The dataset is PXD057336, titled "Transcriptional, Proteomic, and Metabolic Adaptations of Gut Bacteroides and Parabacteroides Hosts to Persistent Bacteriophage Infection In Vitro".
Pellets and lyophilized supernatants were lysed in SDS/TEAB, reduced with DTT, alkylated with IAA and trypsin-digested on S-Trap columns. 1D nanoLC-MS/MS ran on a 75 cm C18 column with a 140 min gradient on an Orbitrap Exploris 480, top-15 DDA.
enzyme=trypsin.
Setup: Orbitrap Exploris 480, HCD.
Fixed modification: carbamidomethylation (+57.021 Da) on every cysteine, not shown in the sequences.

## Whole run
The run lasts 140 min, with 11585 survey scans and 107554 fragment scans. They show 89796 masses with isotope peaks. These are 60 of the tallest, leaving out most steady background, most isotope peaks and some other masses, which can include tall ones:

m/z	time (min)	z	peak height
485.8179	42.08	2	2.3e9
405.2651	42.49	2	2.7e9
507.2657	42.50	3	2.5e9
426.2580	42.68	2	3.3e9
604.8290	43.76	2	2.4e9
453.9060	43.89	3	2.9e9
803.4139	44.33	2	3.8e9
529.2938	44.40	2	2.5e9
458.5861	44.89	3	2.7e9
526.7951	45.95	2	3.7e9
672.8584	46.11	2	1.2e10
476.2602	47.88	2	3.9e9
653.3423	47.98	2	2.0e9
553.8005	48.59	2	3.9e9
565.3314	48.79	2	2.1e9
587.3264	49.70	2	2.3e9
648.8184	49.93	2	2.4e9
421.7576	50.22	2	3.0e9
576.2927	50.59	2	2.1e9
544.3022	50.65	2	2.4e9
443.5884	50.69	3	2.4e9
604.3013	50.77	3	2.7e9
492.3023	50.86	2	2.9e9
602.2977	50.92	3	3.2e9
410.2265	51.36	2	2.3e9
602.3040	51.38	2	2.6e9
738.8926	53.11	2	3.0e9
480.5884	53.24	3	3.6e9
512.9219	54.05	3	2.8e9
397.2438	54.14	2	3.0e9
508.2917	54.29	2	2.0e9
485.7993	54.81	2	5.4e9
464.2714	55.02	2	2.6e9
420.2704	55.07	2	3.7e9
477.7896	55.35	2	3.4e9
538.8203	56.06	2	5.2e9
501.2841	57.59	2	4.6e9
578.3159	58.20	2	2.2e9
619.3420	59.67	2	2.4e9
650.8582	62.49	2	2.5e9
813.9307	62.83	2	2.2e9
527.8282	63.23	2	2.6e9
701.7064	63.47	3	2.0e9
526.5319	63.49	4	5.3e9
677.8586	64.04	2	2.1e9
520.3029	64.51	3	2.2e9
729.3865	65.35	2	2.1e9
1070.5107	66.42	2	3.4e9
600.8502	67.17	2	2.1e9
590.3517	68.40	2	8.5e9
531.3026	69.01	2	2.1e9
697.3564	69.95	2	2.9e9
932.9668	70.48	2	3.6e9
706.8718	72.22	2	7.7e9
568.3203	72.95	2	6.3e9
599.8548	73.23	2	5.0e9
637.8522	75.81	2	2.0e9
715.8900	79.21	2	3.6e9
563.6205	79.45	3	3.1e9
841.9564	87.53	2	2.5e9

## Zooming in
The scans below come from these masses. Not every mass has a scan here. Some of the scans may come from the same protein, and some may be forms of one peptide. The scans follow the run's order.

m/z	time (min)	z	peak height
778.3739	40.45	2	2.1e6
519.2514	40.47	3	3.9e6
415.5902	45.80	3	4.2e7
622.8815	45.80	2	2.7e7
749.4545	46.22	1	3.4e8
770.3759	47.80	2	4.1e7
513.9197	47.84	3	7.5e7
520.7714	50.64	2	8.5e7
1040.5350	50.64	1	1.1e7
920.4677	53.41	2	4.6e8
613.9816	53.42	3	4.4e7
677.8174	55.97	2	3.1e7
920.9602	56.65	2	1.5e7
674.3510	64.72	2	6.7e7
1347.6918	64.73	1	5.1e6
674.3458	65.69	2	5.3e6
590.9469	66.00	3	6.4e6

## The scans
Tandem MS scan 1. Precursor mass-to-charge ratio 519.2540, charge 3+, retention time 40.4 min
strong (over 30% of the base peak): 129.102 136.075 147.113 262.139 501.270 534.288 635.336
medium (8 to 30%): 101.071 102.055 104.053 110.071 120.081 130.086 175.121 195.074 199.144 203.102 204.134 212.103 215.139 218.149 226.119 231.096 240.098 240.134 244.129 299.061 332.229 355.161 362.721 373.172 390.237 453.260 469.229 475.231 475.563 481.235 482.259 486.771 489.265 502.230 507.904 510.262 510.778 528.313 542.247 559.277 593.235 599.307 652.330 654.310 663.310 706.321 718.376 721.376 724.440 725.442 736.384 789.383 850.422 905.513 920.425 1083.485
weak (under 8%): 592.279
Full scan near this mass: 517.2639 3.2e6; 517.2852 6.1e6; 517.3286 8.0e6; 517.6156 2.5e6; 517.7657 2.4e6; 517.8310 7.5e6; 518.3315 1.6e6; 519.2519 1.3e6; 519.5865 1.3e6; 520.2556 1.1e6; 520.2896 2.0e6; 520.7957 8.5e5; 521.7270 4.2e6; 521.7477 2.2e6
Candidate sequences: {"NPM(ox)AYLNTTSDKGK": 0.99}
From: SusC/RagA family TonB-linked outer membrane protein (DWX27_10575, A0A415NAB7, Bacteroides intestinalis)
Matched peaks: 104.05 imm(M); 129.10 y1-H2O; 130.09 y1-NH3; 136.08 imm(Y); 147.11 y1; 195.07 b2-NH3; 204.13 y2; 212.10 b2; 332.23 y3; 481.24 y13+++; 482.26 y9++; 534.29 y5; 592.28 internal-PM(ox)AYL; 593.24 b5; 599.31 y11++; 635.34 y6; 706.32 b6; 718.38 y7-H2O; 736.38 y7; 850.42 y8

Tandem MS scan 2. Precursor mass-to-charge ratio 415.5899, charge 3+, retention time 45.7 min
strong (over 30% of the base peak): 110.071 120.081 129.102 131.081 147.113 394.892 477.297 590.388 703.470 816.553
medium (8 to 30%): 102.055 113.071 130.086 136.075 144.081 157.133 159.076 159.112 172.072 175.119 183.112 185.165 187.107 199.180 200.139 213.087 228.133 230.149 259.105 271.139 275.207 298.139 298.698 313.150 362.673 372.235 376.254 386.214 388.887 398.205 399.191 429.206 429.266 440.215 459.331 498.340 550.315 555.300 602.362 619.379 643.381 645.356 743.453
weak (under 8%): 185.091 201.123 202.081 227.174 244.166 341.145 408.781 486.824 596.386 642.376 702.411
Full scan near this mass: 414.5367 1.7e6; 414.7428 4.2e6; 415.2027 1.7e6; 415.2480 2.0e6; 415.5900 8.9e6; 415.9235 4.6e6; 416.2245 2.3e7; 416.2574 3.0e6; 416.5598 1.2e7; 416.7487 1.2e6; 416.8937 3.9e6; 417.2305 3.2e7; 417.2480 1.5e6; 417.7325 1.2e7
Candidate sequences: {"ASNGVIIITTKK": 0.75, "ASNGVILITTKK": 0.20}
From: SusC/RagA family TonB-linked outer membrane protein (DWX27_10575, A0A415NAB7, Bacteroides intestinalis)
Matched peaks (top candidate): 129.10 y1-H2O; 130.09 y1-NH3; 131.08 a2; 147.11 y1; 159.08 b2; 230.15 y4-H2O++; 259.11 internal-SNG; 271.14 internal-NGV; 275.21 y2; 376.25 y3; 408.78 y7++; 429.21 b5; 429.27 internal-IITT; 477.30 y4; 486.82 y9++; 590.39 y5; 703.47 y6; 816.55 y7

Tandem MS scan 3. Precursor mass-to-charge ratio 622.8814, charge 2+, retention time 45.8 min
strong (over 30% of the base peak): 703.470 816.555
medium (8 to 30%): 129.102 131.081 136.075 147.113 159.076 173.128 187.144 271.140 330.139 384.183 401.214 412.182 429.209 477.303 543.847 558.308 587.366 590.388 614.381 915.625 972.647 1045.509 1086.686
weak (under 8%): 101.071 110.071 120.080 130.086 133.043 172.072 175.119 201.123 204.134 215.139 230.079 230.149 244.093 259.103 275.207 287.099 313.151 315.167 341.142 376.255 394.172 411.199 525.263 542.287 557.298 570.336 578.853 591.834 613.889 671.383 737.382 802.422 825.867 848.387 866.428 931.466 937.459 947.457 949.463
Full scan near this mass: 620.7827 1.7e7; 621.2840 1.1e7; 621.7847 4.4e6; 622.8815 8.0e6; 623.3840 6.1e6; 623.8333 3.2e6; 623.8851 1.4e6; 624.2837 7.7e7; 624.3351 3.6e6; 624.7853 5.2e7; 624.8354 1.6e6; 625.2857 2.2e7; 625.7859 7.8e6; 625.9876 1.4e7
Candidate sequences: {"ASNGVIIITTKK": 0.75, "ASNGVILITTKK": 0.20}
From: SusC/RagA family TonB-linked outer membrane protein (DWX27_10575, A0A415NAB7, Bacteroides intestinalis)
Matched peaks (top candidate): 129.10 y1-H2O; 130.09 y1-NH3; 131.08 a2; 147.11 y1; 159.08 b2; 172.07 internal-NG; 187.14 internal-IT-CO; 215.14 internal-IT; 230.15 internal-TK; 259.10 internal-SNG; 271.14 internal-NGV; 275.21 y2; 330.14 b4; 376.26 y3; 401.21 a5; 411.20 b5-H2O; 412.18 b5-NH3; 429.21 b5; 477.30 y4; 525.26 b6-NH3; 543.85 y10++; 578.85 y11-NH3++; 587.37 y11++; 590.39 y5; 703.47 y6; 816.56 y7; 915.63 y8; 972.65 y9; 1086.69 y10

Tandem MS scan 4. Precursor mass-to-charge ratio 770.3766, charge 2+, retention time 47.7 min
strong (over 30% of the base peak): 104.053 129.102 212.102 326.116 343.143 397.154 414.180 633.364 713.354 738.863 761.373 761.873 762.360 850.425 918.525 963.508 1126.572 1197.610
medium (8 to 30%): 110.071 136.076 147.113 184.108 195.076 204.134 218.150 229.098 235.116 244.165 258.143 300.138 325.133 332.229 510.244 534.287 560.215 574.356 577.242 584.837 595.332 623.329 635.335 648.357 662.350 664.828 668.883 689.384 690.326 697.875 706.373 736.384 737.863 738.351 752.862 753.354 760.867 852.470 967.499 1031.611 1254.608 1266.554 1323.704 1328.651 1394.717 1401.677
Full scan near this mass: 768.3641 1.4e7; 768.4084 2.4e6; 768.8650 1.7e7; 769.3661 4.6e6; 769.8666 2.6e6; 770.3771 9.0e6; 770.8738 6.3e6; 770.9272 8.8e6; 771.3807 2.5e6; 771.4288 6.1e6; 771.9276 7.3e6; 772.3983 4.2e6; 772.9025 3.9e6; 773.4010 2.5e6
Compared with scan 1, the neutral mass is about 16.00 Da lighter. Recurring here: scan 1's b2, y1, y2, y3, y5, y6, y7 and y8. Shifted by that mass: scan 1's b5 to 577.24, b6 to 690.33.
Candidate sequences: {"NPMAYLNTTSDKGK": 0.99}
From: SusC/RagA family TonB-linked outer membrane protein (DWX27_10575, A0A415NAB7, Bacteroides intestinalis)
Matched peaks: 104.05 imm(M); 129.10 y1-H2O; 136.08 imm(Y); 147.11 y1; 184.11 a2; 195.08 b2-NH3; 204.13 y2; 212.10 b2; 229.10 internal-PM; 300.14 internal-PMA; 325.13 b3-H2O; 326.12 b3-NH3; 332.23 y3; 343.14 b3; 397.15 b4-NH3; 414.18 b4; 534.29 y5; 560.22 b5-NH3; 577.24 b5; 635.34 y6; 664.83 y12++; 690.33 b6; 713.35 y13++; 736.38 y7; 761.37 parent-H2O++; 850.43 y8; 963.51 y9; 1126.57 y10; 1197.61 y11; 1328.65 y12
Likely co-fragmented peptide: FGAPHITKDGVTVAK [z=2] - 218.15 y2; 510.24 b5; 574.36 y6; 623.33 b6; 689.38 y7; 852.47 b8; 918.53 y9; 967.50 b9; 1031.61 y10; 1323.70 b13

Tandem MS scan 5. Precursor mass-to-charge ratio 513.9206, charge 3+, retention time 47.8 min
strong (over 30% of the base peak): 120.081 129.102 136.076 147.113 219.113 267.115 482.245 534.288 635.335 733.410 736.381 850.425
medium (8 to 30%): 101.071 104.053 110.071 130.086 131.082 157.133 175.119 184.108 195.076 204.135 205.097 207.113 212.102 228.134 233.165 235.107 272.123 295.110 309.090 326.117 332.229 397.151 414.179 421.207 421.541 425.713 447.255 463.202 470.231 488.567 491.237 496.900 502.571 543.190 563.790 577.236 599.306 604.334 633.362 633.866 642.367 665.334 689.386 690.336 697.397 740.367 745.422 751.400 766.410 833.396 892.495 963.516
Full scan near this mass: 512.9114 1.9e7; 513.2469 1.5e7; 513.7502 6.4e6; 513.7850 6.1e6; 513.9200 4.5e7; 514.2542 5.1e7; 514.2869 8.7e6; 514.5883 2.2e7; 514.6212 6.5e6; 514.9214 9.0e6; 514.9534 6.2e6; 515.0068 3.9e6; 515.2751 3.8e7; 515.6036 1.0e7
The same neutral mass as scan 4, at another charge and at about the same time. Shared peaks include scan 4's y1, y2, y3, y5, y6, y7, y8 and y9.
Candidate sequences: {"NPMAYLNTTSDKGK": 0.99}
From: SusC/RagA family TonB-linked outer membrane protein (DWX27_10575, A0A415NAB7, Bacteroides intestinalis)
Matched peaks: 104.05 imm(M); 129.10 y1-H2O; 130.09 y1-NH3; 136.08 imm(Y); 147.11 y1; 184.11 a2; 195.08 b2-NH3; 204.14 y2; 207.11 internal-AY-CO; 212.10 b2; 228.13 internal-LN; 235.11 internal-AY; 326.12 b3-NH3; 332.23 y3; 397.15 b4-NH3; 414.18 b4; 425.71 y8++; 447.26 y4; 463.20 internal-PMAY; 534.29 y5; 563.79 y10++; 599.31 y11++; 635.34 y6; 736.38 y7; 833.40 y8-NH3; 850.43 y8; 963.52 y9

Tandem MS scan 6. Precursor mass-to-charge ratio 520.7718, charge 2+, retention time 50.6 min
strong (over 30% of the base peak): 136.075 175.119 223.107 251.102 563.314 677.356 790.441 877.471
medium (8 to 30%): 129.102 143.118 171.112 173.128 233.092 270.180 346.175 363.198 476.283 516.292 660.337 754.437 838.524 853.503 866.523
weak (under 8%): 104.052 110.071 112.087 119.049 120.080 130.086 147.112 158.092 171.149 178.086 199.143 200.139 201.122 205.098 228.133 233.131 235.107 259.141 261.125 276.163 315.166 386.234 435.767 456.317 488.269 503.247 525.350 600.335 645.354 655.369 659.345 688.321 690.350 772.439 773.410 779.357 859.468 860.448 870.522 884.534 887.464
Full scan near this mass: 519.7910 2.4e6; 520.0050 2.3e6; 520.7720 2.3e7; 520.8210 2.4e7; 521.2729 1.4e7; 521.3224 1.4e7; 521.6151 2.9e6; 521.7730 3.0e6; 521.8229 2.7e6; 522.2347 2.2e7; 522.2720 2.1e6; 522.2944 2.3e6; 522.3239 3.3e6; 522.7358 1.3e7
Candidate sequences: {"YSINSLSTR": 0.99}
From: SusC/RagA family TonB-linked outer membrane protein (DWX27_10575, A0A415NAB7, Bacteroides intestinalis)
Matched peaks: 112.09 imm(R-NH3); 136.08 imm(Y); 158.09 y1-NH3; 173.13 internal-SI-CO; 175.12 y1; 200.14 internal-IN-CO; 201.12 internal-SI; 223.11 a2; 228.13 internal-IN; 233.09 b2-H2O; 251.10 b2; 259.14 y2-NH3; 276.16 y2; 315.17 internal-SIN; 346.18 b3-H2O; 363.20 y3; 476.28 y4; 563.31 y5; 659.35 y6-H2O; 660.34 b6-H2O; 677.36 y6; 773.41 y7-NH3; 790.44 y7; 859.47 y8-H2O; 860.45 y8-NH3; 877.47 y8

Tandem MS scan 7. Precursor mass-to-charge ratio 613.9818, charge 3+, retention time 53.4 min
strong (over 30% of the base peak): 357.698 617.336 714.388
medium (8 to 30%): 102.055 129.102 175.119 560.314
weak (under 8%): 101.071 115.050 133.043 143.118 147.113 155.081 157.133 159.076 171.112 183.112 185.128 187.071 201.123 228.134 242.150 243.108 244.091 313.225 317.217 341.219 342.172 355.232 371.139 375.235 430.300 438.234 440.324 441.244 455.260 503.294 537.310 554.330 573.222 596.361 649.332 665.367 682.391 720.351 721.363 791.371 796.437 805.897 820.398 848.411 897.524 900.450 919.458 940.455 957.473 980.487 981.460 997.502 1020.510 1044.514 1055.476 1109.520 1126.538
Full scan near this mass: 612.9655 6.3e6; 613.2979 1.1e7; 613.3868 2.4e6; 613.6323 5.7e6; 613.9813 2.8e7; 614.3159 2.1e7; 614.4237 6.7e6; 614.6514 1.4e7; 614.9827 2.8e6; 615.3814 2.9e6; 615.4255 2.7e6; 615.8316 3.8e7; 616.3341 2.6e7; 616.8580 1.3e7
Candidate sequences: {"IAGVNVQNSGGEPGGGASIR": 0.99}
From: SusC/RagA family TonB-linked outer membrane protein (DWX27_10575, A0A415NAB7, Bacteroides intestinalis)
Matched peaks: 101.07 imm(Q); 102.06 imm(E); 115.05 internal-GG; 155.08 internal-PG; 157.13 a2; 159.08 internal-AS; 175.12 y1; 183.11 internal-SI-H2O; 185.13 b2; 187.07 internal-GE; 201.12 internal-SI; 228.13 internal-VQ; 242.15 b3; 243.11 internal-QN; 244.09 internal-GGE; 313.23 a4; 341.22 b4; 357.70 y8++; 375.24 y3; 438.23 b5-NH3; 441.24 internal-VNVQ; 455.26 b5; 503.29 y5; 554.33 b6; 560.31 y6; 617.34 y7; 665.37 b7-NH3; 682.39 b7; 714.39 y8; 796.44 b8; 900.45 y10; 940.46 y11-NH3; 957.47 y11; 980.49 b11-NH3; 997.50 b11; 1044.51 y12; 1109.52 b12-NH3; 1126.54 b12

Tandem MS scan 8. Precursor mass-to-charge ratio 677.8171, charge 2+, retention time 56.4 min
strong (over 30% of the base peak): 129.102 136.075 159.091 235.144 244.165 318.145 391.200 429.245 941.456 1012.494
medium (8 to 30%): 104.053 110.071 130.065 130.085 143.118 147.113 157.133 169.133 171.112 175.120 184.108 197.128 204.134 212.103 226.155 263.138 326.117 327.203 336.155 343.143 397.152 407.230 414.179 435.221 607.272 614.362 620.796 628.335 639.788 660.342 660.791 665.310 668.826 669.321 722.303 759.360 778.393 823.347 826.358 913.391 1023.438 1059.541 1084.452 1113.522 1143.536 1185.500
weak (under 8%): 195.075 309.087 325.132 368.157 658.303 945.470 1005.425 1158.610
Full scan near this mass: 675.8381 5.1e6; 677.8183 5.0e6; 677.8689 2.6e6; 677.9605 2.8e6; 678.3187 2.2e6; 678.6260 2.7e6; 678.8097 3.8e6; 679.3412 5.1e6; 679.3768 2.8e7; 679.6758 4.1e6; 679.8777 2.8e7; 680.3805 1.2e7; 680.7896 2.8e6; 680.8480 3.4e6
Against scan 4, the neutral mass is about 185.12 Da lighter. The peaks in common include scan 4's b2, b3, b4 and y1. Shifted by that mass: that scan's y8 to 665.31 (y6 here), y9 to 778.39 (y7 here), y10 to 941.46 (y8 here), y11 to 1012.49 (y9 here), y12 to 1143.54 (y10 here).
Candidate sequences: {"NPMAYLNTTSDK": 0.99}
From: SusC/RagA family TonB-linked outer membrane protein (DWX27_10575, A0A415NAB7, Bacteroides intestinalis)
Matched peaks: 104.05 imm(M); 129.10 y1-H2O; 130.09 y1-NH3; 136.08 imm(Y); 147.11 y1; 184.11 a2; 195.08 b2-NH3; 212.10 b2; 325.13 b3-H2O; 326.12 b3-NH3; 343.14 b3; 397.15 b4-NH3; 414.18 b4; 620.80 y11++; 665.31 y6; 778.39 y7; 941.46 y8; 1012.49 y9; 1143.54 y10
Likely co-fragmented peptide: YVETHYTEWTDTDPM(ox)K [z=3] - 263.14 b2; 391.20 y3; 607.27 y5; 722.30 y6; 823.35 y7; 1023.44 b8

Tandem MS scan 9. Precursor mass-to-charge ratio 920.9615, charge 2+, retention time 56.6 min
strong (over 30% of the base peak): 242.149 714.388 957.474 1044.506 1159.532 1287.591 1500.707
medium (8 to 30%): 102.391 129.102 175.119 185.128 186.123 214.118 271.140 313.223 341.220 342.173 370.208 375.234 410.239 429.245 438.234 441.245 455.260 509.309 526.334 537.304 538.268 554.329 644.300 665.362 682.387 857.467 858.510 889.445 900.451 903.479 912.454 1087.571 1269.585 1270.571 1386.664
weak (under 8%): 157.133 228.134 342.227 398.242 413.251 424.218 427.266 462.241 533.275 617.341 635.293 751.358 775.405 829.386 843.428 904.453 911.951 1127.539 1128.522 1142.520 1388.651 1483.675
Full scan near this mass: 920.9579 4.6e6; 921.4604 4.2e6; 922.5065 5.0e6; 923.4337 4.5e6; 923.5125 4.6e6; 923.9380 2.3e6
Compared with scan 7, this peptide measures about 0.98 Da heavier. The peaks in common include scan 7's b7, y1, y3, y7, y8, y10, y11 and y12. Shifted by that mass: scan 7's b12 to 1127.54.
Candidate sequences: {"IAGVNVQN(deam)SGGEPGGGASIR": 0.99}
From: SusC/RagA family TonB-linked outer membrane protein (DWX27_10575, A0A415NAB7, Bacteroides intestinalis)
Matched peaks: 157.13 a2; 175.12 y1; 185.13 b2; 186.12 internal-VN-CO; 214.12 internal-VN; 228.13 internal-VQ; 242.15 b3; 271.14 internal-GVN; 313.22 a4; 341.22 b4; 370.21 internal-GVNV; 375.23 y3; 427.27 a5; 429.25 y4-NH3; 438.23 b5-NH3; 441.25 internal-VNVQ; 455.26 b5; 526.33 a6; 537.30 b6-NH3; 554.33 b6; 617.34 y7; 635.29 y14-H2O++; 644.30 y14++; 665.36 b7-NH3; 682.39 b7; 714.39 y8; 843.43 y9; 900.45 y10; 911.95 parent-H2O++; 912.45 parent-NH3++; 957.47 y11; 1044.51 y12; 1127.54 b12; 1159.53 y13; 1269.59 y14-H2O; 1270.57 y14-NH3; 1287.59 y14; 1386.66 y15; 1483.68 y16-NH3; 1500.71 y16

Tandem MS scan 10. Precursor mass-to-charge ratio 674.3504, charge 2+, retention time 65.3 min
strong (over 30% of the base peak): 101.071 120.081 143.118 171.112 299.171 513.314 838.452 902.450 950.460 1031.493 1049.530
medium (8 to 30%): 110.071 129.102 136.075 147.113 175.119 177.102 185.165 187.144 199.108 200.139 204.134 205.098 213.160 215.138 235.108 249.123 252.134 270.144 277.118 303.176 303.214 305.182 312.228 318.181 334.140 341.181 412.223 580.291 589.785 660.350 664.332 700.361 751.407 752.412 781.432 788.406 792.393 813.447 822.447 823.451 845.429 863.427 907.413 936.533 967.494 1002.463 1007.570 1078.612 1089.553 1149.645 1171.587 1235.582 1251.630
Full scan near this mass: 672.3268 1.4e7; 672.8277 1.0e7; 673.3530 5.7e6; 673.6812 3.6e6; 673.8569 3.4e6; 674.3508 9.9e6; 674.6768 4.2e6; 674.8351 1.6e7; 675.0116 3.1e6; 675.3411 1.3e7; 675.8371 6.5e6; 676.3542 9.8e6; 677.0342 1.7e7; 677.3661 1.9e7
Candidate sequences: {"GLQVSAQDMITGK": 0.99}
From: SusC/RagA family TonB-linked outer membrane protein (DWX27_10575, A0A415NAB7, Bacteroides intestinalis)
Matched peaks: 101.07 imm(Q); 129.10 y1-H2O; 143.12 a2; 147.11 y1; 171.11 b2; 204.13 y2; 299.17 b3; 305.18 y3; 580.29 y11-H2O++; 664.33 y6; 792.39 y7; 863.43 y8; 950.46 y9; 1049.53 y10
Likely co-fragmented peptide: IGFEGGQM(ox)PIQR [z=2] - 175.12 y1; 303.18 y2; 318.18 b3; 513.31 y4; 660.35 y5; 788.41 y6; 845.43 y7; 902.45 y8; 1031.49 y9; 1235.58 y11

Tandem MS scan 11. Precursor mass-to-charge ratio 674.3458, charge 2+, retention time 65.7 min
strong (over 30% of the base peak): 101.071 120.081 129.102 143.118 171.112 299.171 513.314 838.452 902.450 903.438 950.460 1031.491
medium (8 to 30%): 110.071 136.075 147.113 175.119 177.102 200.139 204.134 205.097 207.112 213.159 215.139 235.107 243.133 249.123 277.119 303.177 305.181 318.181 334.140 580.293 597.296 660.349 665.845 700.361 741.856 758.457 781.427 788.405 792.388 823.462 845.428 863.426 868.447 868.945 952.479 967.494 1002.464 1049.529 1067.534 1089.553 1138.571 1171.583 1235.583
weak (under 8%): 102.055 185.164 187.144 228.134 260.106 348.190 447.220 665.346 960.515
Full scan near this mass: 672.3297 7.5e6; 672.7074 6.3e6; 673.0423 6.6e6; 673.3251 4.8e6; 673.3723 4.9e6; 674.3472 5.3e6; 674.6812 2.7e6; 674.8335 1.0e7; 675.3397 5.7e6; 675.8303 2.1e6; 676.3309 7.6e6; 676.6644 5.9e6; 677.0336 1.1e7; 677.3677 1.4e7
Same precursor as scan 10 and at about the same time. The peaks in common include that scan's b3, y1, y2, y3, y7, y8, y9 and y10.
Candidate sequences: {"GLQVSAQDMITGK": 0.90}
From: SusC/RagA family TonB-linked outer membrane protein (DWX27_10575, A0A415NAB7, Bacteroides intestinalis)
Matched peaks: 101.07 imm(Q); 129.10 y1-H2O; 143.12 a2; 147.11 y1; 171.11 b2; 204.13 y2; 299.17 b3; 305.18 y3; 580.29 y11-H2O++; 665.35 parent-H2O++; 665.85 parent-H2O++ isotope; 792.39 y7; 863.43 y8; 950.46 y9; 1049.53 y10
Likely co-fragmented peptide: IGFEGGQM(ox)PIQR [z=2] - 175.12 y1; 303.18 y2; 318.18 b3; 447.22 b4; 513.31 y4; 660.35 y5; 788.41 y6; 845.43 y7; 902.45 y8; 1031.49 y9; 1235.58 y11

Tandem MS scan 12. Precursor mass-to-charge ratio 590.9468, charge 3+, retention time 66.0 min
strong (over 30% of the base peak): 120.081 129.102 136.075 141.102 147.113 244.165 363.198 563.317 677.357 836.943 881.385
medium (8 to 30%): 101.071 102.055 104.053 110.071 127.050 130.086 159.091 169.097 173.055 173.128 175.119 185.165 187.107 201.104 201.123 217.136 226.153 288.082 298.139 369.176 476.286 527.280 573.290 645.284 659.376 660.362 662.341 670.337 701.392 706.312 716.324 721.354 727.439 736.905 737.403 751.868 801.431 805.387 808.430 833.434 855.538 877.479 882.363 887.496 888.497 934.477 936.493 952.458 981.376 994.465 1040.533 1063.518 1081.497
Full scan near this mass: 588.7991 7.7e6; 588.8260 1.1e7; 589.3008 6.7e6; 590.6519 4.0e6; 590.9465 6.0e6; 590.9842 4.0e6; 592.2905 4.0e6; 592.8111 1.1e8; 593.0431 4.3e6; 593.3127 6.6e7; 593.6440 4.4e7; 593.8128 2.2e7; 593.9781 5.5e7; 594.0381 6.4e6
Compared with scan 6, the neutral mass is about 730.29 Da heavier. The peaks in common include that scan's y1, y3, y4, y5, y6 and y8.
Candidate sequences: {"GDDEWKYSINSLSTR": 0.99}
From: SusC/RagA family TonB-linked outer membrane protein (DWX27_10575, A0A415NAB7, Bacteroides intestinalis)
Matched peaks: 102.06 imm(E); 136.08 imm(Y); 159.09 imm(W); 173.06 b2; 175.12 y1; 288.08 b3; 363.20 y3; 476.29 y4; 563.32 y5; 677.36 y6; 877.48 y8; 1040.53 y9

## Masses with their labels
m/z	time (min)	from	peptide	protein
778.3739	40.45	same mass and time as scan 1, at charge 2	NPM(ox)AYLNTTSDKGK	SusC/RagA family TonB-linked outer membrane protein (A0A415NAB7)
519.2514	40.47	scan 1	NPM(ox)AYLNTTSDKGK	SusC/RagA family TonB-linked outer membrane protein (A0A415NAB7)
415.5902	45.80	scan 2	ASNGVIIITTKK (I or L uncertain)	SusC/RagA family TonB-linked outer membrane protein (A0A415NAB7)
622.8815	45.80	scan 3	ASNGVIIITTKK (I or L uncertain)	SusC/RagA family TonB-linked outer membrane protein (A0A415NAB7)
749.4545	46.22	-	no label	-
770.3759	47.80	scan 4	NPMAYLNTTSDKGK	SusC/RagA family TonB-linked outer membrane protein (A0A415NAB7)
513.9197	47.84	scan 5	NPMAYLNTTSDKGK	SusC/RagA family TonB-linked outer membrane protein (A0A415NAB7)
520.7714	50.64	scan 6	YSINSLSTR	SusC/RagA family TonB-linked outer membrane protein (A0A415NAB7)
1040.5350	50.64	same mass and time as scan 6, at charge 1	YSINSLSTR	SusC/RagA family TonB-linked outer membrane protein (A0A415NAB7)
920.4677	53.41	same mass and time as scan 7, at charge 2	IAGVNVQNSGGEPGGGASIR	SusC/RagA family TonB-linked outer membrane protein (A0A415NAB7)
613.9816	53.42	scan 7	IAGVNVQNSGGEPGGGASIR	SusC/RagA family TonB-linked outer membrane protein (A0A415NAB7)
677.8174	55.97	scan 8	NPMAYLNTTSDK	SusC/RagA family TonB-linked outer membrane protein (A0A415NAB7)
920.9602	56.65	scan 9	IAGVNVQN(deam)SGGEPGGGASIR	SusC/RagA family TonB-linked outer membrane protein (A0A415NAB7)
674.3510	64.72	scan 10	GLQVSAQDMITGK	SusC/RagA family TonB-linked outer membrane protein (A0A415NAB7)
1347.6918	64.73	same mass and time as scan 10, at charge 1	GLQVSAQDMITGK	SusC/RagA family TonB-linked outer membrane protein (A0A415NAB7)
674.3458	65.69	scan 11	GLQVSAQDMITGK	SusC/RagA family TonB-linked outer membrane protein (A0A415NAB7)
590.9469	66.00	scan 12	GDDEWKYSINSLSTR	SusC/RagA family TonB-linked outer membrane protein (A0A415NAB7)

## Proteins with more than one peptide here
- Scans 1, 2, 3, 4, 5, 6, 7, 8, 9, 10, 11 and 12: 7 peptides of SusC/RagA family TonB-linked outer membrane protein (DWX27_10575, A0A415NAB7, Bacteroides intestinalis). These scans cover residues 136-168, 229-240 and 440-468 of its 1031 residues.